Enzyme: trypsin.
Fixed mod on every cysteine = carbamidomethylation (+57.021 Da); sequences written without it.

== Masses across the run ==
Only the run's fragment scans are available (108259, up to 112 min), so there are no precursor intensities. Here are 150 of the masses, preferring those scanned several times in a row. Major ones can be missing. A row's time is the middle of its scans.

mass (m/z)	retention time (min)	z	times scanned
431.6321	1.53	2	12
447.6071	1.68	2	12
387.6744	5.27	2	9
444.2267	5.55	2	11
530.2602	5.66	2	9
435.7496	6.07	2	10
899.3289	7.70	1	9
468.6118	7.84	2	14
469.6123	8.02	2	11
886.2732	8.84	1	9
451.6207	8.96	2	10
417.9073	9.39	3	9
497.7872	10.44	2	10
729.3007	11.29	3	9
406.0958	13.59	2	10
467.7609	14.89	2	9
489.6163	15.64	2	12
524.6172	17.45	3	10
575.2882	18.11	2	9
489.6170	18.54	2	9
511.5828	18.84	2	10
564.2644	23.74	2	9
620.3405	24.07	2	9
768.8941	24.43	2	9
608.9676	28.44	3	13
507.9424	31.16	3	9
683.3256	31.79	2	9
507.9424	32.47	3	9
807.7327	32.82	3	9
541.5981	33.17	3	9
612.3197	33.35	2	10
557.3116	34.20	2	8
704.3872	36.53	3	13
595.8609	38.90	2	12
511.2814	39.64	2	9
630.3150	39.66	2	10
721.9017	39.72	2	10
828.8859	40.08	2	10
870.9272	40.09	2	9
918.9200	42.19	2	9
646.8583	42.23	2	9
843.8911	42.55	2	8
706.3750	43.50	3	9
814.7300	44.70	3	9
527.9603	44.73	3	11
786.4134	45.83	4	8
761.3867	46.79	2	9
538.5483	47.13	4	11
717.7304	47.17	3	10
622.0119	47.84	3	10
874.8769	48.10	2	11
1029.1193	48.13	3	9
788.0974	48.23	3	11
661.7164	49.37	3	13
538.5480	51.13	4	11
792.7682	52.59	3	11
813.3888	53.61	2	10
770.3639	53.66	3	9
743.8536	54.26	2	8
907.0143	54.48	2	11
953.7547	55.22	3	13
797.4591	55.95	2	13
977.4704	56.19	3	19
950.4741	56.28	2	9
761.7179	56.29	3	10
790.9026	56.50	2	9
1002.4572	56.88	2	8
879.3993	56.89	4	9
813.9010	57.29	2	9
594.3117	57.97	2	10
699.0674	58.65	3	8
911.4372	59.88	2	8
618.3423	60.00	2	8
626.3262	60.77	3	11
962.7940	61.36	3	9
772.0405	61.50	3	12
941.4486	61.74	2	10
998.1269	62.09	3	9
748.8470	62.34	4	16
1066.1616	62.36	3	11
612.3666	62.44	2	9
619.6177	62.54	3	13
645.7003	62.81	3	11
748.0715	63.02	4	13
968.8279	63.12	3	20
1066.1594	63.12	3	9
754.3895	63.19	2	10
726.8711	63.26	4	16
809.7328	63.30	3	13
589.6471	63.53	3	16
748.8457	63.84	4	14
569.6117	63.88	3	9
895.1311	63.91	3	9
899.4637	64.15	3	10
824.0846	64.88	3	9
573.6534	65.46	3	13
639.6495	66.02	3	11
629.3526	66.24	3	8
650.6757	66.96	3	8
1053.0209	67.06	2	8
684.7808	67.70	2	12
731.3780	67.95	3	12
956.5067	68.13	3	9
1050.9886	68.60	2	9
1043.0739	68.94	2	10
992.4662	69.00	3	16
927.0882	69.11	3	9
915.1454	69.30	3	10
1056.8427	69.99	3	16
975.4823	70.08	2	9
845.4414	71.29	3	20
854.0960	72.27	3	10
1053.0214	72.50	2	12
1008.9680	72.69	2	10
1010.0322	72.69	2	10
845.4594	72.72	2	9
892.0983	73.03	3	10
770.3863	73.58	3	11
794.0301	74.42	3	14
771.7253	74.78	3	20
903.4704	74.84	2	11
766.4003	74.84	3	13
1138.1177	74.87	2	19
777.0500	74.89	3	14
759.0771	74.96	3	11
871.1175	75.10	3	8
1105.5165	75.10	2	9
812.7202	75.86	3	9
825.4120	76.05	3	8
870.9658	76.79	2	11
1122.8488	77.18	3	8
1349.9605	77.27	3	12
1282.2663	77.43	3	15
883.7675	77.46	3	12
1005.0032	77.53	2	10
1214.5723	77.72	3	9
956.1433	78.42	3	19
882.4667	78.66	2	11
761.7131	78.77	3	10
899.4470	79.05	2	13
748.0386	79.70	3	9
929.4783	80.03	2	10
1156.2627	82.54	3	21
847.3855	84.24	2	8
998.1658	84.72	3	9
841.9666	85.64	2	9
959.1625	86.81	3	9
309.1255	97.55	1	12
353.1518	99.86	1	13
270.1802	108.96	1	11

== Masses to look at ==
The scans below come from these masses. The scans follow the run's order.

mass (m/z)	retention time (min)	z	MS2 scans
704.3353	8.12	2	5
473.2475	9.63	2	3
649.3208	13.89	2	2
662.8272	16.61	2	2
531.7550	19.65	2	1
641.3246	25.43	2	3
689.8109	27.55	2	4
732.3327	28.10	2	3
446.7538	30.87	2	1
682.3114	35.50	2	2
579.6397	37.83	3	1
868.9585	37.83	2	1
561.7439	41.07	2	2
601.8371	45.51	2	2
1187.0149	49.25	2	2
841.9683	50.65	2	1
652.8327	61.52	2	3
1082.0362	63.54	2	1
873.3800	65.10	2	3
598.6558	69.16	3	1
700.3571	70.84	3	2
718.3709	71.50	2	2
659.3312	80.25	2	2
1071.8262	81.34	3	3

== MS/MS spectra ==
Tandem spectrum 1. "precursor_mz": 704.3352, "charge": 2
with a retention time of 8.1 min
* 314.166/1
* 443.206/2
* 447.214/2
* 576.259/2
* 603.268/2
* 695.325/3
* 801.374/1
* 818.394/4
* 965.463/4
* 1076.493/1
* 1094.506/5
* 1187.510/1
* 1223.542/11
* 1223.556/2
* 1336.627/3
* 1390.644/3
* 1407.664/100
Proposed sequence: no peptide assigned

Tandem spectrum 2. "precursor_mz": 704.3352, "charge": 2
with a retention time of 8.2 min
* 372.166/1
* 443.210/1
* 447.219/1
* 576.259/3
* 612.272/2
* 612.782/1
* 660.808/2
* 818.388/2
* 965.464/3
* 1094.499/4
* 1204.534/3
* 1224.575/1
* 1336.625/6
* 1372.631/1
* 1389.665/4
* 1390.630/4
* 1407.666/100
Proposed sequence: no confident match

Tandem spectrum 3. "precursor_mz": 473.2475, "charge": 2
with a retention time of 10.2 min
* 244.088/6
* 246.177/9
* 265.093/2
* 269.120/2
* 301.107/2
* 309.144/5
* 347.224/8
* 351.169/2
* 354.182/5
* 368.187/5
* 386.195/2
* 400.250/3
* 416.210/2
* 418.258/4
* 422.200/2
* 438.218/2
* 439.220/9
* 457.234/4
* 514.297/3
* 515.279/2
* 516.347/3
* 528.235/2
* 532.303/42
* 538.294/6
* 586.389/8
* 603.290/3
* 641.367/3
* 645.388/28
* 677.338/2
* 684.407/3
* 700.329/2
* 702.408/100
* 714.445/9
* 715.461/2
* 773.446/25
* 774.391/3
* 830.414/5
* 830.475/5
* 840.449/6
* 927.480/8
Proposed sequence: DGAGLNATVK
ID confidence: 99%
Peak identities:
* 244.088/6 b3
* 246.177/9 y2
* 265.093/2 n/a
* 269.120/2 n/a
* 301.107/2 b4
* 309.144/5 n/a
* 347.224/8 y3
* 351.169/2 n/a
* 354.182/5 n/a
* 368.187/5 n/a
* 386.195/2 n/a
* 400.250/3 y4-H2O
* 416.210/2 n/a
* 418.258/4 y4
* 422.200/2 n/a
* 438.218/2 n/a
* 439.220/9 n/a
* 457.234/4 n/a
* 514.297/3 y5-H2O
* 515.279/2 y5-NH3
* 516.347/3 n/a
* 528.235/2 b6
* 532.303/42 y5
* 538.294/6 n/a
* 586.389/8 n/a
* 603.290/3 n/a
* 641.367/3 n/a
* 645.388/28 y6
* 677.338/2 n/a
* 684.407/3 y7-H2O
* 700.329/2 b8
* 702.408/100 y7
* 714.445/9 n/a
* 715.461/2 n/a
* 773.446/25 y8
* 774.391/3 n/a
* 830.414/5 n/a
* 830.475/5 y9
* 840.449/6 n/a
* 927.480/8 n/a

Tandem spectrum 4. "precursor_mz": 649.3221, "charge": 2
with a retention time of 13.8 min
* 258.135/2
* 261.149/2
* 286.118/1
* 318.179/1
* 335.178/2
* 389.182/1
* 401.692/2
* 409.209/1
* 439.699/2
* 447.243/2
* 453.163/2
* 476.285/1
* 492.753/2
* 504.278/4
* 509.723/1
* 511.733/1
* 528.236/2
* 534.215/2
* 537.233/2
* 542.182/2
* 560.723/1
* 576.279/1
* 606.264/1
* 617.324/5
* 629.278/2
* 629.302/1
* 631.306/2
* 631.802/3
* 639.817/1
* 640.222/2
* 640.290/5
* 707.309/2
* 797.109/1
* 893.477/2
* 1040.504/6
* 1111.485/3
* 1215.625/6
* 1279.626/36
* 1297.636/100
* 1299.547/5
Proposed sequence: EKM[Oxidation]ELFGSVNK
ID confidence: 90%
Peak identities:
* 258.135/2 n/a
* 261.149/2 n/a
* 286.118/1 n/a
* 318.179/1 n/a
* 335.178/2 n/a
* 389.182/1 b6-NH3++
* 401.692/2 n/a
* 409.209/1 n/a
* 439.699/2 n/a
* 447.243/2 y8++
* 453.163/2 n/a
* 476.285/1 n/a
* 492.753/2 n/a
* 504.278/4 y5
* 509.723/1 n/a
* 511.733/1 n/a
* 528.236/2 n/a
* 534.215/2 b4
* 537.233/2 n/a
* 542.182/2 n/a
* 560.723/1 n/a
* 576.279/1 b10++
* 606.264/1 n/a
* 617.324/5 n/a
* 629.278/2 n/a
* 629.302/1 b5-H2O
* 631.306/2 n/a
* 631.802/3 n/a
* 639.817/1 n/a
* 640.222/2 n/a
* 640.290/5 n/a
* 707.309/2 n/a
* 797.109/1 n/a
* 893.477/2 y8
* 1040.504/6 y9
* 1111.485/3 n/a
* 1215.625/6 n/a
* 1279.626/36 n/a
* 1297.636/100 n/a
* 1299.547/5 n/a

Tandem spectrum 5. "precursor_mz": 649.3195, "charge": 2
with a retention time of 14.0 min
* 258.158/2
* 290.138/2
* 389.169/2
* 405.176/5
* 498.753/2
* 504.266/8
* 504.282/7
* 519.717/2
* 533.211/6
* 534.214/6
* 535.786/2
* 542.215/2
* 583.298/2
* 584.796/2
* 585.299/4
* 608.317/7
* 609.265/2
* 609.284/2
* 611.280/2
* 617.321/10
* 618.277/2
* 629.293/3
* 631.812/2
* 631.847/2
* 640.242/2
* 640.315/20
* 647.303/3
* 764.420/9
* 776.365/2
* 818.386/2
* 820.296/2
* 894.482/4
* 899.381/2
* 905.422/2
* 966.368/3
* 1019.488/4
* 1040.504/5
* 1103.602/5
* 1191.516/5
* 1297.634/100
The same precursor as scan 4 and at about the same time. Shared peaks include scan 4's b4, y5 and y9.
Proposed sequence: EKM[Oxidation]ELFGSVNK
ID confidence: 99%
Peak identities:
* 258.158/2 n/a
* 290.138/2 n/a
* 389.169/2 b6-NH3++
* 405.176/5 b3
* 498.753/2 n/a
* 504.266/8 n/a
* 504.282/7 y5
* 519.717/2 n/a
* 533.211/6 n/a
* 534.214/6 b4
* 535.786/2 n/a
* 542.215/2 n/a
* 583.298/2 b5-CH4SO
* 584.796/2 y10++
* 585.299/4 n/a
* 608.317/7 n/a
* 609.265/2 n/a
* 609.284/2 n/a
* 611.280/2 n/a
* 617.321/10 precursor-CH4SO++
* 618.277/2 n/a
* 629.293/3 b5-H2O
* 631.812/2 n/a
* 631.847/2 n/a
* 640.242/2 n/a
* 640.315/20 precursor-H2O++
* 647.303/3 b5
* 764.420/9 y7
* 776.365/2 b6-H2O
* 818.386/2 n/a
* 820.296/2 n/a
* 894.482/4 n/a
* 899.381/2 n/a
* 905.422/2 n/a
* 966.368/3 n/a
* 1019.488/4 b9-H2O
* 1040.504/5 y9
* 1103.602/5 n/a
* 1191.516/5 n/a
* 1297.634/100 precursor

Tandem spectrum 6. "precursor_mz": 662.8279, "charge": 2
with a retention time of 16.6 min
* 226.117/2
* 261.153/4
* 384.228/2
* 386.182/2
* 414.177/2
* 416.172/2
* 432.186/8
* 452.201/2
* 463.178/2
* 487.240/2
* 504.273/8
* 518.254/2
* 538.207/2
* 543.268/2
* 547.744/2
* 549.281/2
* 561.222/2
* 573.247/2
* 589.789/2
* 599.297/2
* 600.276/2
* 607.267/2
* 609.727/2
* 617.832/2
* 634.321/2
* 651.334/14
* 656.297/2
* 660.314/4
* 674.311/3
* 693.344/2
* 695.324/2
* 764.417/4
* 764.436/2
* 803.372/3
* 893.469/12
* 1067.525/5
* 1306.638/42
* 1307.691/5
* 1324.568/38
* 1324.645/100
Proposed sequence: no peptide assigned

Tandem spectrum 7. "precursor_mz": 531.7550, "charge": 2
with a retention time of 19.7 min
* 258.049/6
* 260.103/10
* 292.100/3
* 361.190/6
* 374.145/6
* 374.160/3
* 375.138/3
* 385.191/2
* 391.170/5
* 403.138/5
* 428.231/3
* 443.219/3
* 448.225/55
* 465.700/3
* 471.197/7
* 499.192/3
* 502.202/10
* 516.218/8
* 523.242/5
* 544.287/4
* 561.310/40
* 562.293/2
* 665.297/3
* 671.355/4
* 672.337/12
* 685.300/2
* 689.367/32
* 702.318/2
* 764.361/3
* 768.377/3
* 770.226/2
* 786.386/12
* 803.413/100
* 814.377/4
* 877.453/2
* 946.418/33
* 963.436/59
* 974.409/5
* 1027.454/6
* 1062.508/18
Proposed sequence: VCNQLSWR
ID confidence: 99%
Peak identities:
* 258.049/6 n/a
* 260.103/10 b2
* 292.100/3 n/a
* 361.190/6 y2
* 374.145/6 b3
* 374.160/3 n/a
* 375.138/3 n/a
* 385.191/2 n/a
* 391.170/5 n/a
* 403.138/5 internal CNQ
* 428.231/3 n/a
* 443.219/3 internal NQLS
* 448.225/55 y3
* 465.700/3 n/a
* 471.197/7 n/a
* 499.192/3 n/a
* 502.202/10 b4
* 516.218/8 internal CNQL
* 523.242/5 precursor-NH3++
* 544.287/4 y4-NH3
* 561.310/40 y4
* 562.293/2 n/a
* 665.297/3 n/a
* 671.355/4 y5-H2O
* 672.337/12 y5-NH3
* 685.300/2 n/a
* 689.367/32 y5
* 702.318/2 b6
* 764.361/3 n/a
* 768.377/3 n/a
* 770.226/2 n/a
* 786.386/12 y6-NH3
* 803.413/100 y6
* 814.377/4 n/a
* 877.453/2 n/a
* 946.418/33 y7-NH3
* 963.436/59 y7
* 974.409/5 n/a
* 1027.454/6 n/a
* 1062.508/18 precursor

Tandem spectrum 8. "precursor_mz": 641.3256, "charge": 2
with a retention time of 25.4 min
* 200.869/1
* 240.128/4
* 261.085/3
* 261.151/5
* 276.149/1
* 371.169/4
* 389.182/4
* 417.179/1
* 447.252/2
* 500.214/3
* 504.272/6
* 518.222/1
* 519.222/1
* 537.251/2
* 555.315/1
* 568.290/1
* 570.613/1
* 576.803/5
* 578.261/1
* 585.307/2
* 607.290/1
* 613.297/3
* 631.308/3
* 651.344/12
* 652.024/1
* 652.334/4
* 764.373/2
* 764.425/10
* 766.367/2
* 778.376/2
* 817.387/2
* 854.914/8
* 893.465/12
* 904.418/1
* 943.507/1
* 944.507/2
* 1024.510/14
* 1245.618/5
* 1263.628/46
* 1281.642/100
Compared with scan 5, this peptide measures about 15.99 Da lighter. Recurring here: that scan's y5 and y7. Moved by the same mass, divided by the ion's charge: that scan's b3 to 389.182, b4 to 518.222, b5 to 631.308, y9 to 1024.510, y10++ to 576.803.
Proposed sequence: EKMELFGSVNK
ID confidence: 99%
Peak identities:
* 200.869/1 n/a
* 240.128/4 n/a
* 261.085/3 n/a
* 261.151/5 y2
* 276.149/1 n/a
* 371.169/4 b3-H2O
* 389.182/4 b3
* 417.179/1 n/a
* 447.252/2 y4
* 500.214/3 b4-H2O
* 504.272/6 y5
* 518.222/1 b4
* 519.222/1 n/a
* 537.251/2 n/a
* 555.315/1 n/a
* 568.290/1 y10-NH3++
* 570.613/1 n/a
* 576.803/5 y10++
* 578.261/1 n/a
* 585.307/2 n/a
* 607.290/1 n/a
* 613.297/3 b5-H2O
* 631.308/3 b5
* 651.344/12 y6
* 652.024/1 n/a
* 652.334/4 n/a
* 764.373/2 n/a
* 764.425/10 y7
* 766.367/2 n/a
* 778.376/2 b6
* 817.387/2 b7-H2O
* 854.914/8 n/a
* 893.465/12 y8
* 904.418/1 b8-H2O
* 943.507/1 n/a
* 944.507/2 n/a
* 1024.510/14 y9
* 1245.618/5 n/a
* 1263.628/46 n/a
* 1281.642/100 precursor

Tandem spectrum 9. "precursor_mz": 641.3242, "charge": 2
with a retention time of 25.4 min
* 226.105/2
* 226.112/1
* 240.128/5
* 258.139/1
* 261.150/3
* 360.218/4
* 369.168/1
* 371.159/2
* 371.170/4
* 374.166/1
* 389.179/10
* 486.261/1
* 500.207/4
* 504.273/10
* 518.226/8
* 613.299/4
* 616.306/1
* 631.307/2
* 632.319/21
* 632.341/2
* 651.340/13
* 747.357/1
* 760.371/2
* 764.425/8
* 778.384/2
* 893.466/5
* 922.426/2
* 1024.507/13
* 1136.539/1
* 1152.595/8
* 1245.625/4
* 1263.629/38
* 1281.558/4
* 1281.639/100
Same precursor as scan 8 and at about the same time. Shared peaks include scan 8's b4, b5, y2, y5, y6, y7, y8 and y9.
Proposed sequence: EKMELFGSVNK
ID confidence: 99%
Peak identities:
* 226.105/2 n/a
* 226.112/1 n/a
* 240.128/5 n/a
* 258.139/1 n/a
* 261.150/3 y2
* 360.218/4 y3
* 369.168/1 n/a
* 371.159/2 n/a
* 371.170/4 b3-H2O
* 374.166/1 n/a
* 389.179/10 b3
* 486.261/1 y5-H2O
* 500.207/4 b4-H2O
* 504.273/10 y5
* 518.226/8 b4
* 613.299/4 b5-H2O
* 616.306/1 n/a
* 631.307/2 b5
* 632.319/21 precursor-H2O++
* 632.341/2 n/a
* 651.340/13 y6
* 747.357/1 n/a
* 760.371/2 b6-H2O
* 764.425/8 y7
* 778.384/2 n/a
* 893.466/5 y8
* 922.426/2 b8
* 1024.507/13 y9
* 1136.539/1 n/a
* 1152.595/8 y10
* 1245.625/4 n/a
* 1263.629/38 n/a
* 1281.558/4 n/a
* 1281.639/100 precursor

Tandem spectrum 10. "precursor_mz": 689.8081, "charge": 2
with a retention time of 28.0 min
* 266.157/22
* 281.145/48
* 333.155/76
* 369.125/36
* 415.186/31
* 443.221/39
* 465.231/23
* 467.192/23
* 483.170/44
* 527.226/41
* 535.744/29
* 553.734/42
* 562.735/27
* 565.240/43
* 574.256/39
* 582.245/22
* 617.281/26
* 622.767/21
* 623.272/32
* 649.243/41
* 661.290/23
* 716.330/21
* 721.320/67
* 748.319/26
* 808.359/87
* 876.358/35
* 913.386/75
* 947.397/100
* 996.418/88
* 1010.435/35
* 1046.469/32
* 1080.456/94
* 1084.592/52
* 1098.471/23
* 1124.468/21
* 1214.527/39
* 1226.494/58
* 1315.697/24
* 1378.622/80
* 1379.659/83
Proposed sequence: ANFVACHNPSYV
ID confidence: 99%
Peak identities:
* 266.157/22 n/a
* 281.145/48 y2
* 333.155/76 b3
* 369.125/36 n/a
* 415.186/31 n/a
* 443.221/39 n/a
* 465.231/23 y4
* 467.192/23 n/a
* 483.170/44 internal ACHN
* 527.226/41 n/a
* 535.744/29 n/a
* 553.734/42 n/a
* 562.735/27 n/a
* 565.240/43 n/a
* 574.256/39 n/a
* 582.245/22 n/a
* 617.281/26 n/a
* 622.767/21 n/a
* 623.272/32 n/a
* 649.243/41 n/a
* 661.290/23 n/a
* 716.330/21 y6
* 721.320/67 n/a
* 748.319/26 n/a
* 808.359/87 n/a
* 876.358/35 y7
* 913.386/75 n/a
* 947.397/100 y8
* 996.418/88 n/a
* 1010.435/35 n/a
* 1046.469/32 y9
* 1080.456/94 b10-H2O
* 1084.592/52 n/a
* 1098.471/23 b10
* 1124.468/21 n/a
* 1214.527/39 n/a
* 1226.494/58 n/a
* 1315.697/24 n/a
* 1378.622/80 n/a
* 1379.659/83 n/a

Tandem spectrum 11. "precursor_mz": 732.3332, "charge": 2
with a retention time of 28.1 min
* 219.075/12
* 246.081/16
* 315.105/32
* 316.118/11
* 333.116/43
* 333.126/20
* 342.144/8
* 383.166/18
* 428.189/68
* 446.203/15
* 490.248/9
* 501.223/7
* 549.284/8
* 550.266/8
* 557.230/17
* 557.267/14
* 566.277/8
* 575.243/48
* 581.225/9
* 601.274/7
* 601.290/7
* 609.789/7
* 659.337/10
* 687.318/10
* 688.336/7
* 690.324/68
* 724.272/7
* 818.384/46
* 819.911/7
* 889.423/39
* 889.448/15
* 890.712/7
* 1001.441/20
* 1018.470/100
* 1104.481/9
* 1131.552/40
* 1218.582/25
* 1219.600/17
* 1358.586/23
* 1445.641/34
Proposed sequence: NMSIEAQAEEVDK
ID confidence: 99%
Peak identities:
* 219.075/12 n/a
* 246.081/16 n/a
* 315.105/32 b3-H2O
* 316.118/11 n/a
* 333.116/43 n/a
* 333.126/20 b3
* 342.144/8 n/a
* 383.166/18 n/a
* 428.189/68 b4-H2O
* 446.203/15 b4
* 490.248/9 y4
* 501.223/7 y9-NH3++
* 549.284/8 n/a
* 550.266/8 n/a
* 557.230/17 b5-H2O
* 557.267/14 y10-H2O++
* 566.277/8 y10++
* 575.243/48 b5
* 581.225/9 n/a
* 601.274/7 n/a
* 601.290/7 y5-H2O
* 609.789/7 y11++
* 659.337/10 n/a
* 687.318/10 n/a
* 688.336/7 n/a
* 690.324/68 y6
* 724.272/7 n/a
* 818.384/46 y7
* 819.911/7 n/a
* 889.423/39 y8
* 889.448/15 n/a
* 890.712/7 n/a
* 1001.441/20 y9-NH3
* 1018.470/100 y9
* 1104.481/9 n/a
* 1131.552/40 y10
* 1218.582/25 y11
* 1219.600/17 n/a
* 1358.586/23 n/a
* 1445.641/34 n/a

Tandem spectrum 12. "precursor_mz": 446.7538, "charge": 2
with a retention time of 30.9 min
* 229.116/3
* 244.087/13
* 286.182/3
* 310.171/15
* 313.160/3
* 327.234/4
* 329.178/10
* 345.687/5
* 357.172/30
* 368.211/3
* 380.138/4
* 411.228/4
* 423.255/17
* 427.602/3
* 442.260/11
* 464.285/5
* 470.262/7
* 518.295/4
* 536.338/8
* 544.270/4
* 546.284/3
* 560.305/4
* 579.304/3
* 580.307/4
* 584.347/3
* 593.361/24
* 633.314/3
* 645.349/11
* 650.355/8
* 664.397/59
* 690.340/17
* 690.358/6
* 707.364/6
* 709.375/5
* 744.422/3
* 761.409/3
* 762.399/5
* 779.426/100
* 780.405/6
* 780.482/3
Proposed sequence: IDAGLIYK
ID confidence: 95%
Peak identities:
* 229.116/3 b2
* 244.087/13 n/a
* 286.182/3 n/a
* 310.171/15 y2
* 313.160/3 n/a
* 327.234/4 n/a
* 329.178/10 a4
* 345.687/5 n/a
* 357.172/30 b4
* 368.211/3 n/a
* 380.138/4 n/a
* 411.228/4 n/a
* 423.255/17 y3
* 427.602/3 n/a
* 442.260/11 a5
* 464.285/5 n/a
* 470.262/7 b5
* 518.295/4 n/a
* 536.338/8 y4
* 544.270/4 n/a
* 546.284/3 n/a
* 560.305/4 n/a
* 579.304/3 n/a
* 580.307/4 n/a
* 584.347/3 n/a
* 593.361/24 y5
* 633.314/3 n/a
* 645.349/11 n/a
* 650.355/8 n/a
* 664.397/59 y6
* 690.340/17 n/a
* 690.358/6 n/a
* 707.364/6 n/a
* 709.375/5 n/a
* 744.422/3 n/a
* 761.409/3 y7-H2O
* 762.399/5 y7-NH3
* 779.426/100 y7
* 780.405/6 n/a
* 780.482/3 n/a

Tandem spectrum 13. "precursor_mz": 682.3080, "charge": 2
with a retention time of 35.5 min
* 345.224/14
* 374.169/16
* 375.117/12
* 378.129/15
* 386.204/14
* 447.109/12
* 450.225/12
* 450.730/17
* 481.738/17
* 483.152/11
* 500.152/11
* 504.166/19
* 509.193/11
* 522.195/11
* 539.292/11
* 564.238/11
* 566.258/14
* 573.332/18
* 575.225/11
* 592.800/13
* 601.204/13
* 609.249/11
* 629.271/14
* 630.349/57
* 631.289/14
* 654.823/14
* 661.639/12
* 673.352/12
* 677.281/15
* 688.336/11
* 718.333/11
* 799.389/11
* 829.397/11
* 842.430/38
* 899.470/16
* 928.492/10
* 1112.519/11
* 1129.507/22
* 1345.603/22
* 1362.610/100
Proposed sequence: SFDDGPDGIDVAR
ID confidence: 99%
Peak identities:
* 345.224/14 y3
* 374.169/16 n/a
* 375.117/12 n/a
* 378.129/15 internal FDD
* 386.204/14 n/a
* 447.109/12 n/a
* 450.225/12 y9++
* 450.730/17 n/a
* 481.738/17 n/a
* 483.152/11 n/a
* 500.152/11 n/a
* 504.166/19 b5-H2O
* 509.193/11 n/a
* 522.195/11 n/a
* 539.292/11 n/a
* 564.238/11 n/a
* 566.258/14 n/a
* 573.332/18 y5
* 575.225/11 n/a
* 592.800/13 n/a
* 601.204/13 n/a
* 609.249/11 n/a
* 629.271/14 n/a
* 630.349/57 y6
* 631.289/14 n/a
* 654.823/14 n/a
* 661.639/12 n/a
* 673.352/12 n/a
* 677.281/15 n/a
* 688.336/11 n/a
* 718.333/11 n/a
* 799.389/11 n/a
* 829.397/11 n/a
* 842.430/38 y8
* 899.470/16 y9
* 928.492/10 n/a
* 1112.519/11 n/a
* 1129.507/22 y11
* 1345.603/22 n/a
* 1362.610/100 n/a

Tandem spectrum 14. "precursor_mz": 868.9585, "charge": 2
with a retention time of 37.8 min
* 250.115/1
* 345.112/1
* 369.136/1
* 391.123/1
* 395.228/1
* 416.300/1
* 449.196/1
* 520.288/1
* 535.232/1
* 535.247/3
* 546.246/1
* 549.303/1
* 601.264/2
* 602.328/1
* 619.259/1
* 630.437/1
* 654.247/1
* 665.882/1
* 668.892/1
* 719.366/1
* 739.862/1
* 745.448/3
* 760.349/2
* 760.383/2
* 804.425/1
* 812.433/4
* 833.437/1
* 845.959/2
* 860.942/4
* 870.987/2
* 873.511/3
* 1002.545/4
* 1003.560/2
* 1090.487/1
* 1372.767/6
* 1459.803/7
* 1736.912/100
Proposed sequence: NYSGLTVEQDTILRK
ID confidence: 99%
Peak identities:
* 250.115/1 a2
* 345.112/1 n/a
* 369.136/1 n/a
* 391.123/1 n/a
* 395.228/1 n/a
* 416.300/1 y3
* 449.196/1 n/a
* 520.288/1 n/a
* 535.232/1 n/a
* 535.247/3 b5
* 546.246/1 n/a
* 549.303/1 n/a
* 601.264/2 n/a
* 602.328/1 n/a
* 619.259/1 b6-NH3
* 630.437/1 y5
* 654.247/1 n/a
* 665.882/1 n/a
* 668.892/1 n/a
* 719.366/1 n/a
* 739.862/1 n/a
* 745.448/3 y6
* 760.349/2 n/a
* 760.383/2 n/a
* 804.425/1 n/a
* 812.433/4 n/a
* 833.437/1 n/a
* 845.959/2 n/a
* 860.942/4 n/a
* 870.987/2 n/a
* 873.511/3 y7
* 1002.545/4 y8
* 1003.560/2 n/a
* 1090.487/1 b10-NH3
* 1372.767/6 y12
* 1459.803/7 y13
* 1736.912/100 precursor

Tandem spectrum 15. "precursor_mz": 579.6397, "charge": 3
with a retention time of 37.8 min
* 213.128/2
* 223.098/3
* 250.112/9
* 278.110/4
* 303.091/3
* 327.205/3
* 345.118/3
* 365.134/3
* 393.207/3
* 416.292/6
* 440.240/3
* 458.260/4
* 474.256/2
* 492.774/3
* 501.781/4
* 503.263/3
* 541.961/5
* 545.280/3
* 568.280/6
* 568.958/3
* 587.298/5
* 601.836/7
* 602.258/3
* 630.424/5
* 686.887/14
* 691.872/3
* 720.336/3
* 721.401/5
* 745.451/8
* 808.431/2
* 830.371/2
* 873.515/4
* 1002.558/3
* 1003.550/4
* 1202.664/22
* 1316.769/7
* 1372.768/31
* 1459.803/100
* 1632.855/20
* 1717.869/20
Same neutral mass as scan 14, in a different charge state and at about the same time. Recurring here: that scan's y3, y5, y6, y7, y8, y12 and y13.
Proposed sequence: NYSGLTVEQDTILRK
ID confidence: 99%
Peak identities:
* 213.128/2 n/a
* 223.098/3 n/a
* 250.112/9 n/a
* 278.110/4 b2
* 303.091/3 n/a
* 327.205/3 n/a
* 345.118/3 n/a
* 365.134/3 n/a
* 393.207/3 n/a
* 416.292/6 y3
* 440.240/3 n/a
* 458.260/4 y12+++
* 474.256/2 n/a
* 492.774/3 y8-H2O++
* 501.781/4 y8++
* 503.263/3 n/a
* 541.961/5 n/a
* 545.280/3 n/a
* 568.280/6 n/a
* 568.958/3 n/a
* 587.298/5 n/a
* 601.836/7 y10++
* 602.258/3 n/a
* 630.424/5 y5
* 686.887/14 y12++
* 691.872/3 n/a
* 720.336/3 n/a
* 721.401/5 y13-H2O++
* 745.451/8 y6
* 808.431/2 n/a
* 830.371/2 n/a
* 873.515/4 y7
* 1002.558/3 y8
* 1003.550/4 n/a
* 1202.664/22 y10
* 1316.769/7 n/a
* 1372.768/31 y12
* 1459.803/100 y13
* 1632.855/20 n/a
* 1717.869/20 n/a

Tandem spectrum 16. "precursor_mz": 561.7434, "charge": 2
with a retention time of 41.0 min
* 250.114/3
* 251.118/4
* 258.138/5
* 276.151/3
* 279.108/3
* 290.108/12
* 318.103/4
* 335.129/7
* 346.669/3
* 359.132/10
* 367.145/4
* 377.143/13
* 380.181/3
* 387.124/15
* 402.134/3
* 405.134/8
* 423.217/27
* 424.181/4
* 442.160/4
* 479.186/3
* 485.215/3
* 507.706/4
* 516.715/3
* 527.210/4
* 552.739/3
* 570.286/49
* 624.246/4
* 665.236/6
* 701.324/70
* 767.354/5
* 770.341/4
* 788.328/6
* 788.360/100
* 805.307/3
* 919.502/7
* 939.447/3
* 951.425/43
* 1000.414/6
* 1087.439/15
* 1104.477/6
Proposed sequence: GNYSMFFEK
ID confidence: 99%
Peak identities:
* 250.114/3 n/a
* 251.118/4 n/a
* 258.138/5 y2-H2O
* 276.151/3 y2
* 279.108/3 n/a
* 290.108/12 n/a
* 318.103/4 b3-NH3
* 335.129/7 b3
* 346.669/3 n/a
* 359.132/10 n/a
* 367.145/4 n/a
* 377.143/13 n/a
* 380.181/3 n/a
* 387.124/15 n/a
* 402.134/3 n/a
* 405.134/8 b4-NH3
* 423.217/27 y3
* 424.181/4 internal FFE
* 442.160/4 n/a
* 479.186/3 n/a
* 485.215/3 n/a
* 507.706/4 n/a
* 516.715/3 n/a
* 527.210/4 n/a
* 552.739/3 precursor-H2O++
* 570.286/49 y4
* 624.246/4 n/a
* 665.236/6 n/a
* 701.324/70 y5
* 767.354/5 n/a
* 770.341/4 y6-H2O
* 788.328/6 n/a
* 788.360/100 y6
* 805.307/3 n/a
* 919.502/7 n/a
* 939.447/3 n/a
* 951.425/43 y7
* 1000.414/6 n/a
* 1087.439/15 n/a
* 1104.477/6 n/a

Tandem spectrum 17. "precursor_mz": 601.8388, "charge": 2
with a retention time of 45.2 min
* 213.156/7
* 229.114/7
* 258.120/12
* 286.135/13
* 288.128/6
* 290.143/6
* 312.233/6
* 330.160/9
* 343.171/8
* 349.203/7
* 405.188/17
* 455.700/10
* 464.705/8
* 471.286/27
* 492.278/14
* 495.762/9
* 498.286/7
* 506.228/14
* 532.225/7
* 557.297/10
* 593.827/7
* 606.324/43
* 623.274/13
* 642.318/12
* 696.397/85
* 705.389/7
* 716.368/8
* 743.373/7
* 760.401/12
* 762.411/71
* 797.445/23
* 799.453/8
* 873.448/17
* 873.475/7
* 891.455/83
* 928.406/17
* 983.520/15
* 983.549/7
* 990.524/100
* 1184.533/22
Proposed sequence: VIVEGINMVTK
ID confidence: 75%
Peak identities:
* 213.156/7 b2
* 229.114/7 internal VE
* 258.120/12 n/a
* 286.135/13 internal VEG
* 288.128/6 n/a
* 290.143/6 n/a
* 312.233/6 b3
* 330.160/9 n/a
* 343.171/8 n/a
* 349.203/7 n/a
* 405.188/17 n/a
* 455.700/10 n/a
* 464.705/8 n/a
* 471.286/27 n/a
* 492.278/14 n/a
* 495.762/9 y9++
* 498.286/7 b5
* 506.228/14 n/a
* 532.225/7 n/a
* 557.297/10 n/a
* 593.827/7 n/a
* 606.324/43 n/a
* 623.274/13 n/a
* 642.318/12 n/a
* 696.397/85 n/a
* 705.389/7 y6
* 716.368/8 n/a
* 743.373/7 n/a
* 760.401/12 n/a
* 762.411/71 y7
* 797.445/23 n/a
* 799.453/8 n/a
* 873.448/17 y8-H2O
* 873.475/7 n/a
* 891.455/83 y8
* 928.406/17 n/a
* 983.520/15 n/a
* 983.549/7 n/a
* 990.524/100 y9
* 1184.533/22 n/a

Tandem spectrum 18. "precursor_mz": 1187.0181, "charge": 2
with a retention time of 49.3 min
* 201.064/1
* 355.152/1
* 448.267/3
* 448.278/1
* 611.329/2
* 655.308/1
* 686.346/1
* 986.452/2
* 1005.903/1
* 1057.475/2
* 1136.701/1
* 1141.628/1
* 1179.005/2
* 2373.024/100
Proposed sequence: TPQEAQEEM[Oxidation]QKAMDEYLSTK
ID confidence: 90%
Peak identities:
* 201.064/1 n/a
* 355.152/1 n/a
* 448.267/3 n/a
* 448.278/1 y4
* 611.329/2 y5
* 655.308/1 b6
* 686.346/1 n/a
* 986.452/2 y8
* 1005.903/1 n/a
* 1057.475/2 y9
* 1136.701/1 n/a
* 1141.628/1 n/a
* 1179.005/2 n/a
* 2373.024/100 n/a

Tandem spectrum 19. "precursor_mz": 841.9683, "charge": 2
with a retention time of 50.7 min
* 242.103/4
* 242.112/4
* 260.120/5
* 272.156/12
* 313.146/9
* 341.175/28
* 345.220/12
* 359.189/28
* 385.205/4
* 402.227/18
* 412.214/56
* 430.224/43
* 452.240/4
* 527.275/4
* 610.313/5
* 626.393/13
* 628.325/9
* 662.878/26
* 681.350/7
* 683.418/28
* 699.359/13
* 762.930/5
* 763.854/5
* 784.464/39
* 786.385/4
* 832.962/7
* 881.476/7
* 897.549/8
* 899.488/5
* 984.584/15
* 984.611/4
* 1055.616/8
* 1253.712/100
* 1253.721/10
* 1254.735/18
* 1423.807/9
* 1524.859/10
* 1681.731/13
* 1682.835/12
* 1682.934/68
Proposed sequence: SATVAPTASITGPAIIGR
ID confidence: 99%
Peak identities:
* 242.103/4 n/a
* 242.112/4 b3-H2O
* 260.120/5 b3
* 272.156/12 internal ATV
* 313.146/9 n/a
* 341.175/28 b4-H2O
* 345.220/12 y3
* 359.189/28 b4
* 385.205/4 n/a
* 402.227/18 n/a
* 412.214/56 b5-H2O
* 430.224/43 b5
* 452.240/4 n/a
* 527.275/4 b6
* 610.313/5 b7-H2O
* 626.393/13 y6
* 628.325/9 b7
* 662.878/26 y14++
* 681.350/7 b8-H2O
* 683.418/28 y7
* 699.359/13 b8
* 762.930/5 y16++
* 763.854/5 n/a
* 784.464/39 y8
* 786.385/4 b9
* 832.962/7 precursor-H2O++
* 881.476/7 b10-H2O
* 897.549/8 y9
* 899.488/5 b10
* 984.584/15 y10
* 984.611/4 n/a
* 1055.616/8 y11
* 1253.712/100 n/a
* 1253.721/10 y13
* 1254.735/18 n/a
* 1423.807/9 y15
* 1524.859/10 y16
* 1681.731/13 n/a
* 1682.835/12 n/a
* 1682.934/68 precursor

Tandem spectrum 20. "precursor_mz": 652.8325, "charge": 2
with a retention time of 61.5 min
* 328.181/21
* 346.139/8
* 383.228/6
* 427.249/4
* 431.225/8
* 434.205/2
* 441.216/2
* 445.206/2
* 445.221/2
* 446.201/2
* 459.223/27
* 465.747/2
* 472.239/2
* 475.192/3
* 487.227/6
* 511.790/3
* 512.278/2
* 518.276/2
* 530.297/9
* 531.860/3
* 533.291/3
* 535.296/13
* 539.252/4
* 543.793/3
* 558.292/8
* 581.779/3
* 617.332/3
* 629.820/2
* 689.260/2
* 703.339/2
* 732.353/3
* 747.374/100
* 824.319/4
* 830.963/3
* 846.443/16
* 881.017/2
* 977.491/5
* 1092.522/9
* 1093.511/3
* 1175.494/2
Proposed sequence: VLDMVPDFVNR
ID confidence: 99%
Peak identities:
* 328.181/21 b3
* 346.139/8 internal DMV
* 383.228/6 n/a
* 427.249/4 n/a
* 431.225/8 n/a
* 434.205/2 n/a
* 441.216/2 b4-H2O
* 445.206/2 n/a
* 445.221/2 n/a
* 446.201/2 n/a
* 459.223/27 b4
* 465.747/2 n/a
* 472.239/2 n/a
* 475.192/3 n/a
* 487.227/6 n/a
* 511.790/3 n/a
* 512.278/2 n/a
* 518.276/2 y4-NH3
* 530.297/9 a5
* 531.860/3 n/a
* 533.291/3 n/a
* 535.296/13 y4
* 539.252/4 n/a
* 543.793/3 n/a
* 558.292/8 b5
* 581.779/3 n/a
* 617.332/3 n/a
* 629.820/2 n/a
* 689.260/2 n/a
* 703.339/2 n/a
* 732.353/3 n/a
* 747.374/100 y6
* 824.319/4 n/a
* 830.963/3 n/a
* 846.443/16 y7
* 881.017/2 n/a
* 977.491/5 y8
* 1092.522/9 y9
* 1093.511/3 n/a
* 1175.494/2 n/a

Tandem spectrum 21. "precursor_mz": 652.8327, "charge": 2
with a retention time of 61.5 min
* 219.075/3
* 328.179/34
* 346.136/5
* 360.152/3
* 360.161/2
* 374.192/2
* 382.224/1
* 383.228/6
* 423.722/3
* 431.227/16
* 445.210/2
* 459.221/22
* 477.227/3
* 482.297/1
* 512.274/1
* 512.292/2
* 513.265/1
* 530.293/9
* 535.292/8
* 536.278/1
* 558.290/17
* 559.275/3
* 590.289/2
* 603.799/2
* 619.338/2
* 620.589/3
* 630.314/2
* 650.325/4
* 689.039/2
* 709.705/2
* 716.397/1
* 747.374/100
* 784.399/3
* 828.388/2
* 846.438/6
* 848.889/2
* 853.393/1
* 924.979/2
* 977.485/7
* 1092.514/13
The same precursor as scan 20 and at about the same time. Shared peaks include that scan's b3, b4, b5, y4, y6, y7, y8 and y9.
Proposed sequence: VLDMVPDFVNR
ID confidence: 99%
Peak identities:
* 219.075/3 n/a
* 328.179/34 b3
* 346.136/5 n/a
* 360.152/3 internal PDF
* 360.161/2 n/a
* 374.192/2 y6++
* 382.224/1 n/a
* 383.228/6 n/a
* 423.722/3 y7++
* 431.227/16 a4
* 445.210/2 n/a
* 459.221/22 b4
* 477.227/3 n/a
* 482.297/1 n/a
* 512.274/1 n/a
* 512.292/2 n/a
* 513.265/1 n/a
* 530.293/9 a5
* 535.292/8 y4
* 536.278/1 n/a
* 558.290/17 b5
* 559.275/3 n/a
* 590.289/2 n/a
* 603.799/2 n/a
* 619.338/2 n/a
* 620.589/3 n/a
* 630.314/2 n/a
* 650.325/4 y5
* 689.039/2 n/a
* 709.705/2 n/a
* 716.397/1 n/a
* 747.374/100 y6
* 784.399/3 n/a
* 828.388/2 n/a
* 846.438/6 y7
* 848.889/2 n/a
* 853.393/1 n/a
* 924.979/2 n/a
* 977.485/7 y8
* 1092.514/13 y9

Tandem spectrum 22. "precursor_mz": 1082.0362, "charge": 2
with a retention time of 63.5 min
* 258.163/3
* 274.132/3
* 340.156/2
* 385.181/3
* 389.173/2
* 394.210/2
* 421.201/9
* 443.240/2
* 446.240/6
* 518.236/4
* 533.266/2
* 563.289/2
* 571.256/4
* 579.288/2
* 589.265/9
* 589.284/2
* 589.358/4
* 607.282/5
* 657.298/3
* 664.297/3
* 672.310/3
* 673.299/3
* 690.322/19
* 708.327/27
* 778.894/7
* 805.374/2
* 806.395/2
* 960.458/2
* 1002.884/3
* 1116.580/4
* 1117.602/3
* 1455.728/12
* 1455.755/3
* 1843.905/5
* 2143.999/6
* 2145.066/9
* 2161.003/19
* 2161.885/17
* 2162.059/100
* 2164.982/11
Proposed sequence: ATFTWTPQNPDVDTTTLVR
ID confidence: 90%
Peak identities:
* 258.163/3 n/a
* 274.132/3 n/a
* 340.156/2 internal PQN
* 385.181/3 internal WTP
* 389.173/2 n/a
* 394.210/2 n/a
* 421.201/9 b4
* 443.240/2 n/a
* 446.240/6 n/a
* 518.236/4 n/a
* 533.266/2 n/a
* 563.289/2 n/a
* 571.256/4 n/a
* 579.288/2 a5
* 589.265/9 b5-H2O
* 589.284/2 n/a
* 589.358/4 y5
* 607.282/5 b5
* 657.298/3 n/a
* 664.297/3 n/a
* 672.310/3 n/a
* 673.299/3 n/a
* 690.322/19 b6-H2O
* 708.327/27 b6
* 778.894/7 y14++
* 805.374/2 b7
* 806.395/2 n/a
* 960.458/2 n/a
* 1002.884/3 n/a
* 1116.580/4 y10
* 1117.602/3 n/a
* 1455.728/12 y13
* 1455.755/3 n/a
* 1843.905/5 y16
* 2143.999/6 n/a
* 2145.066/9 n/a
* 2161.003/19 n/a
* 2161.885/17 n/a
* 2162.059/100 n/a
* 2164.982/11 n/a

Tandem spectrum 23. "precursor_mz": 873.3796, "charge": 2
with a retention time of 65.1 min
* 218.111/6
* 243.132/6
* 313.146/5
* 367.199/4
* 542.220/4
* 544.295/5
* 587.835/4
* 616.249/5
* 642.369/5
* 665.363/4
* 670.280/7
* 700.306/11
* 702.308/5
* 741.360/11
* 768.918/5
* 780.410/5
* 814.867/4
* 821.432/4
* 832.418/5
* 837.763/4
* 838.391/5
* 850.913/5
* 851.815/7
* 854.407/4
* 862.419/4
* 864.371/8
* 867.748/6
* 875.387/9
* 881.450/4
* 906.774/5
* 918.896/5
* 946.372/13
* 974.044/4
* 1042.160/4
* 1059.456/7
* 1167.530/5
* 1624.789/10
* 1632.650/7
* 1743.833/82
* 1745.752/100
Proposed sequence: LGIENCLMDGTWEHA
ID confidence: 90%
Peak identities:
* 218.111/6 n/a
* 243.132/6 n/a
* 313.146/5 n/a
* 367.199/4 n/a
* 542.220/4 n/a
* 544.295/5 n/a
* 587.835/4 n/a
* 616.249/5 n/a
* 642.369/5 n/a
* 665.363/4 n/a
* 670.280/7 b6-NH3
* 700.306/11 y6
* 702.308/5 n/a
* 741.360/11 n/a
* 768.918/5 n/a
* 780.410/5 n/a
* 814.867/4 n/a
* 821.432/4 n/a
* 832.418/5 n/a
* 837.763/4 n/a
* 838.391/5 n/a
* 850.913/5 n/a
* 851.815/7 n/a
* 854.407/4 n/a
* 862.419/4 n/a
* 864.371/8 precursor-H2O++
* 867.748/6 n/a
* 875.387/9 n/a
* 881.450/4 n/a
* 906.774/5 n/a
* 918.896/5 n/a
* 946.372/13 y8
* 974.044/4 n/a
* 1042.160/4 n/a
* 1059.456/7 y9
* 1167.530/5 n/a
* 1624.789/10 n/a
* 1632.650/7 y14
* 1743.833/82 n/a
* 1745.752/100 precursor

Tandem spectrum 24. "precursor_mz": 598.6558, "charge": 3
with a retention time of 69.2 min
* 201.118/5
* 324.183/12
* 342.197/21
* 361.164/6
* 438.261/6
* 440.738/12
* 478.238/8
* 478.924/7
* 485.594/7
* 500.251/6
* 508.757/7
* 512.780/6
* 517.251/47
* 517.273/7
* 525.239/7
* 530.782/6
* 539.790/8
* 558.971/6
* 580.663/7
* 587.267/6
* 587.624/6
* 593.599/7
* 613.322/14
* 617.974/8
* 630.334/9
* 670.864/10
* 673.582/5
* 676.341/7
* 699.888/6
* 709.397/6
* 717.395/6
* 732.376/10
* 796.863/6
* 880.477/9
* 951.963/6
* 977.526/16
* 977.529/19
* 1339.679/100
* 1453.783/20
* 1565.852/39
Proposed sequence: EVLINFTPHLIPMNR
ID confidence: 99%
Peak identities:
* 201.118/5 a2
* 324.183/12 b3-H2O
* 342.197/21 b3
* 361.164/6 n/a
* 438.261/6 n/a
* 440.738/12 y7++
* 478.238/8 n/a
* 478.924/7 n/a
* 485.594/7 n/a
* 500.251/6 n/a
* 508.757/7 n/a
* 512.780/6 n/a
* 517.251/47 y4
* 517.273/7 b9-H2O++
* 525.239/7 n/a
* 530.782/6 y9-H2O++
* 539.790/8 y9++
* 558.971/6 n/a
* 580.663/7 n/a
* 587.267/6 n/a
* 587.624/6 n/a
* 593.599/7 n/a
* 613.322/14 y10++
* 617.974/8 n/a
* 630.334/9 y5
* 670.864/10 n/a
* 673.582/5 n/a
* 676.341/7 n/a
* 699.888/6 n/a
* 709.397/6 n/a
* 717.395/6 n/a
* 732.376/10 n/a
* 796.863/6 n/a
* 880.477/9 y7
* 951.963/6 n/a
* 977.526/16 n/a
* 977.529/19 y8
* 1339.679/100 y11
* 1453.783/20 n/a
* 1565.852/39 y13

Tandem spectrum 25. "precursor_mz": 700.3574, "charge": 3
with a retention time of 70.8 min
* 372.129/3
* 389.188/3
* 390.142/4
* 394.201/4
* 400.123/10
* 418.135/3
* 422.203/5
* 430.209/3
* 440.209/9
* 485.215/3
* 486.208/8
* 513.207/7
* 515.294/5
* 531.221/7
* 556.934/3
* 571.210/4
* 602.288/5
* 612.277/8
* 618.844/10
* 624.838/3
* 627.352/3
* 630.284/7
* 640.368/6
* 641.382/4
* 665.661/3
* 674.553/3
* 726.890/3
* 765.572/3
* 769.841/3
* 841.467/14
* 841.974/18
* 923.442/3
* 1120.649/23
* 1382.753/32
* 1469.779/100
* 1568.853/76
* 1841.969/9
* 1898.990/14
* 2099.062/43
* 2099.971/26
Proposed sequence: EAGCIVSFDPNLRPPLWK
ID confidence: 90%
Peak identities:
* 372.129/3 n/a
* 389.188/3 n/a
* 390.142/4 a4
* 394.201/4 n/a
* 400.123/10 b4-H2O
* 418.135/3 b4
* 422.203/5 n/a
* 430.209/3 internal GCIV
* 440.209/9 internal DPNL
* 485.215/3 n/a
* 486.208/8 n/a
* 513.207/7 b5-H2O
* 515.294/5 n/a
* 531.221/7 b5
* 556.934/3 n/a
* 571.210/4 n/a
* 602.288/5 n/a
* 612.277/8 b6-H2O
* 618.844/10 n/a
* 624.838/3 n/a
* 627.352/3 n/a
* 630.284/7 b6
* 640.368/6 y5
* 641.382/4 n/a
* 665.661/3 n/a
* 674.553/3 n/a
* 726.890/3 y12-NH3++
* 765.572/3 n/a
* 769.841/3 n/a
* 841.467/14 y14++
* 841.974/18 y14++ isotope
* 923.442/3 n/a
* 1120.649/23 y9
* 1382.753/32 y11
* 1469.779/100 y12
* 1568.853/76 y13
* 1841.969/9 y15
* 1898.990/14 y16
* 2099.062/43 precursor
* 2099.971/26 n/a

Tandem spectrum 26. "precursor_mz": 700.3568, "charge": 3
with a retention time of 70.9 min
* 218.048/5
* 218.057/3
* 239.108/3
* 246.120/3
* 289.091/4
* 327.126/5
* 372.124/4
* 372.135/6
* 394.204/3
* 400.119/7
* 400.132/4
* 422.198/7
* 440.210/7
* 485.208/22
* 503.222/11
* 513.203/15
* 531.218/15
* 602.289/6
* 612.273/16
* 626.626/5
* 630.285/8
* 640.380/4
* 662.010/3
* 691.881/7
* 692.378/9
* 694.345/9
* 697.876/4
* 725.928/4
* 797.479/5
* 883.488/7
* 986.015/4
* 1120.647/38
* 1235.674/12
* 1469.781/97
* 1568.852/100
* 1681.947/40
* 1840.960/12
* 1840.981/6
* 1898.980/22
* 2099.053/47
Same precursor as scan 25 and at about the same time. The peaks in common include that scan's b5, b6, y5, y9, y12, y13 and y16.
Proposed sequence: EAGCIVSFDPNLRPPLWK
ID confidence: 90%
Peak identities:
* 218.048/5 n/a
* 218.057/3 internal GC
* 239.108/3 n/a
* 246.120/3 n/a
* 289.091/4 n/a
* 327.126/5 internal DPN
* 372.124/4 n/a
* 372.135/6 n/a
* 394.204/3 n/a
* 400.119/7 n/a
* 400.132/4 b4-H2O
* 422.198/7 n/a
* 440.210/7 internal DPNL
* 485.208/22 n/a
* 503.222/11 a5
* 513.203/15 b5-H2O
* 531.218/15 b5
* 602.289/6 a6
* 612.273/16 b6-H2O
* 626.626/5 n/a
* 630.285/8 b6
* 640.380/4 y5
* 662.010/3 n/a
* 691.881/7 y11++
* 692.378/9 y11++ isotope
* 694.345/9 precursor-H2O+++
* 697.876/4 n/a
* 725.928/4 n/a
* 797.479/5 n/a
* 883.488/7 n/a
* 986.015/4 n/a
* 1120.647/38 y9
* 1235.674/12 y10
* 1469.781/97 y12
* 1568.852/100 y13
* 1681.947/40 y14
* 1840.960/12 n/a
* 1840.981/6 n/a
* 1898.980/22 y16
* 2099.053/47 precursor

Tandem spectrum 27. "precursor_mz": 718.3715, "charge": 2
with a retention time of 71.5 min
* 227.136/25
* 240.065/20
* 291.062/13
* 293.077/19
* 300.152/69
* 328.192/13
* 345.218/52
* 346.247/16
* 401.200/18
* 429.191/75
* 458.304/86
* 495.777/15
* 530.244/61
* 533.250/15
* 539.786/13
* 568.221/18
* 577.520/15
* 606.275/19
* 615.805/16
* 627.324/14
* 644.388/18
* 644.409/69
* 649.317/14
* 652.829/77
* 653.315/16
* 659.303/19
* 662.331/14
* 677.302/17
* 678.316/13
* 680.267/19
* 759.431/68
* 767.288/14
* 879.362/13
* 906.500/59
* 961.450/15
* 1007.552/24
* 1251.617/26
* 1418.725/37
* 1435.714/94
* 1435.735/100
Proposed sequence: IADETFDSVLGRL
ID confidence: 99%
Peak identities:
* 227.136/25 n/a
* 240.065/20 n/a
* 291.062/13 n/a
* 293.077/19 n/a
* 300.152/69 b3
* 328.192/13 y3-NH3
* 345.218/52 y3
* 346.247/16 n/a
* 401.200/18 a4
* 429.191/75 b4
* 458.304/86 y4
* 495.777/15 n/a
* 530.244/61 b5
* 533.250/15 n/a
* 539.786/13 n/a
* 568.221/18 n/a
* 577.520/15 n/a
* 606.275/19 n/a
* 615.805/16 n/a
* 627.324/14 n/a
* 644.388/18 n/a
* 644.409/69 y6
* 649.317/14 a6
* 652.829/77 b12++
* 653.315/16 y12-NH3++
* 659.303/19 b6-H2O
* 662.331/14 n/a
* 677.302/17 b6
* 678.316/13 n/a
* 680.267/19 n/a
* 759.431/68 y7
* 767.288/14 n/a
* 879.362/13 b8
* 906.500/59 y8
* 961.450/15 n/a
* 1007.552/24 y9
* 1251.617/26 y11
* 1418.725/37 n/a
* 1435.714/94 n/a
* 1435.735/100 precursor

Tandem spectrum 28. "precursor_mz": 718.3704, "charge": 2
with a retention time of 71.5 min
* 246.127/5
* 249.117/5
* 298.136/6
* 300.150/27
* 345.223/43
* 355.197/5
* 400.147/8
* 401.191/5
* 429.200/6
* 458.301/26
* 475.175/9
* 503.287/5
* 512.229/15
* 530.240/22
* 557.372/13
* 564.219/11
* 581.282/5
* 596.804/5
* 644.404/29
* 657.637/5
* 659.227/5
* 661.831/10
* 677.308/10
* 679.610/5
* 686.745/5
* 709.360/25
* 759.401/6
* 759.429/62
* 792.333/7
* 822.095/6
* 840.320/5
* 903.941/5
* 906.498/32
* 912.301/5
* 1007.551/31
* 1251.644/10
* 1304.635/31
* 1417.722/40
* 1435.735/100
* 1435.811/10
Same precursor as scan 27 and at about the same time. Shared peaks include that scan's b5, b6, y3, y4, y6, y7, y8 and y9.
Proposed sequence: IADETFDSVLGRL
ID confidence: 99%
Peak identities:
* 246.127/5 n/a
* 249.117/5 n/a
* 298.136/6 n/a
* 300.150/27 b3
* 345.223/43 y3
* 355.197/5 n/a
* 400.147/8 n/a
* 401.191/5 n/a
* 429.200/6 b4
* 458.301/26 y4
* 475.175/9 n/a
* 503.287/5 n/a
* 512.229/15 b5-H2O
* 530.240/22 b5
* 557.372/13 y5
* 564.219/11 n/a
* 581.282/5 n/a
* 596.804/5 n/a
* 644.404/29 y6
* 657.637/5 n/a
* 659.227/5 n/a
* 661.831/10 y12++
* 677.308/10 b6
* 679.610/5 n/a
* 686.745/5 n/a
* 709.360/25 precursor-H2O++
* 759.401/6 n/a
* 759.429/62 y7
* 792.333/7 b7
* 822.095/6 n/a
* 840.320/5 n/a
* 903.941/5 n/a
* 906.498/32 y8
* 912.301/5 n/a
* 1007.551/31 y9
* 1251.644/10 n/a
* 1304.635/31 b12
* 1417.722/40 n/a
* 1435.735/100 precursor
* 1435.811/10 n/a

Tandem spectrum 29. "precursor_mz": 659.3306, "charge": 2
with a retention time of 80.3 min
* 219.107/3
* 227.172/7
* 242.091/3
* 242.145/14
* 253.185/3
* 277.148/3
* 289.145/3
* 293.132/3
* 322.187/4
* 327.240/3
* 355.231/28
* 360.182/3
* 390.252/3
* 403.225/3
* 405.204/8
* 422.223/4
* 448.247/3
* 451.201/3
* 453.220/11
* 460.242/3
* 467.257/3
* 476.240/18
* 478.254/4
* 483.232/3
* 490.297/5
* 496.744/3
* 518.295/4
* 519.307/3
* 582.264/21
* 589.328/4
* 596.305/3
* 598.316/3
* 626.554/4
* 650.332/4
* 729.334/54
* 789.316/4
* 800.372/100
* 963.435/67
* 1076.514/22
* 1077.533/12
Proposed sequence: GAILYAFEMFR
ID confidence: 99%
Peak identities:
* 219.107/3 n/a
* 227.172/7 internal IL
* 242.091/3 n/a
* 242.145/14 b3
* 253.185/3 n/a
* 277.148/3 n/a
* 289.145/3 n/a
* 293.132/3 n/a
* 322.187/4 y2
* 327.240/3 a4
* 355.231/28 b4
* 360.182/3 n/a
* 390.252/3 n/a
* 403.225/3 n/a
* 405.204/8 n/a
* 422.223/4 n/a
* 448.247/3 n/a
* 451.201/3 n/a
* 453.220/11 y3
* 460.242/3 n/a
* 467.257/3 n/a
* 476.240/18 n/a
* 478.254/4 n/a
* 483.232/3 n/a
* 490.297/5 a5
* 496.744/3 n/a
* 518.295/4 b5
* 519.307/3 n/a
* 582.264/21 y4
* 589.328/4 b6
* 596.305/3 n/a
* 598.316/3 n/a
* 626.554/4 n/a
* 650.332/4 precursor-H2O++
* 729.334/54 y5
* 789.316/4 n/a
* 800.372/100 y6
* 963.435/67 y7
* 1076.514/22 y8
* 1077.533/12 n/a

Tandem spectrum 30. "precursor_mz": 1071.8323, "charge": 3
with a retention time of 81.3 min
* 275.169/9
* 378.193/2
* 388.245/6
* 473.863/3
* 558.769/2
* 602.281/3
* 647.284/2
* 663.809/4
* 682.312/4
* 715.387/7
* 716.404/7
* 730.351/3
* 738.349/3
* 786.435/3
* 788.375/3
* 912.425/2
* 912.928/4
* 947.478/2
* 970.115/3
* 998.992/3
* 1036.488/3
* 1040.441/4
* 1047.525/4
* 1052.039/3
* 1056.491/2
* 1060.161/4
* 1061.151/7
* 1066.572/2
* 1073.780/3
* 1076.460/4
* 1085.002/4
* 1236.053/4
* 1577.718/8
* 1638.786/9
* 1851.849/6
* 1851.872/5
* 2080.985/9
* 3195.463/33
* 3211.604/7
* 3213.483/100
Proposed sequence: none found

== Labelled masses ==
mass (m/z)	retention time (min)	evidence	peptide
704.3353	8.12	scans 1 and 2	unknown
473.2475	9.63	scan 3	DGAGLNATVK
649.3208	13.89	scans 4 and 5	EKM[Oxidation]ELFGSVNK
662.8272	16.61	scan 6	unknown
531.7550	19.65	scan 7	VCNQLSWR
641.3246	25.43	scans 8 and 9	EKMELFGSVNK
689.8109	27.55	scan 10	ANFVACHNPSYV
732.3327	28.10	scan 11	NMSIEAQAEEVDK
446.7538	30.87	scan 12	IDAGLIYK
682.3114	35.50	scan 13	SFDDGPDGIDVAR
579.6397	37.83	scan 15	NYSGLTVEQDTILRK
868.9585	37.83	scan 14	NYSGLTVEQDTILRK
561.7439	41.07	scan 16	GNYSMFFEK
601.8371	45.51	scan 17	VIVEGINMVTK (uncertain)
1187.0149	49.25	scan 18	TPQEAQEEM[Oxidation]QKAMDEYLSTK
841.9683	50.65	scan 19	SATVAPTASITGPAIIGR
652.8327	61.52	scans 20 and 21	VLDMVPDFVNR
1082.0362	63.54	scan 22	ATFTWTPQNPDVDTTTLVR
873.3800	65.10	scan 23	LGIENCLMDGTWEHA
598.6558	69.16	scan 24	EVLINFTPHLIPMNR
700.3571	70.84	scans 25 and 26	EAGCIVSFDPNLRPPLWK
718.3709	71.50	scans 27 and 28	IADETFDSVLGRL
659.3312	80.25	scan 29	GAILYAFEMFR
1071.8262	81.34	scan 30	unknown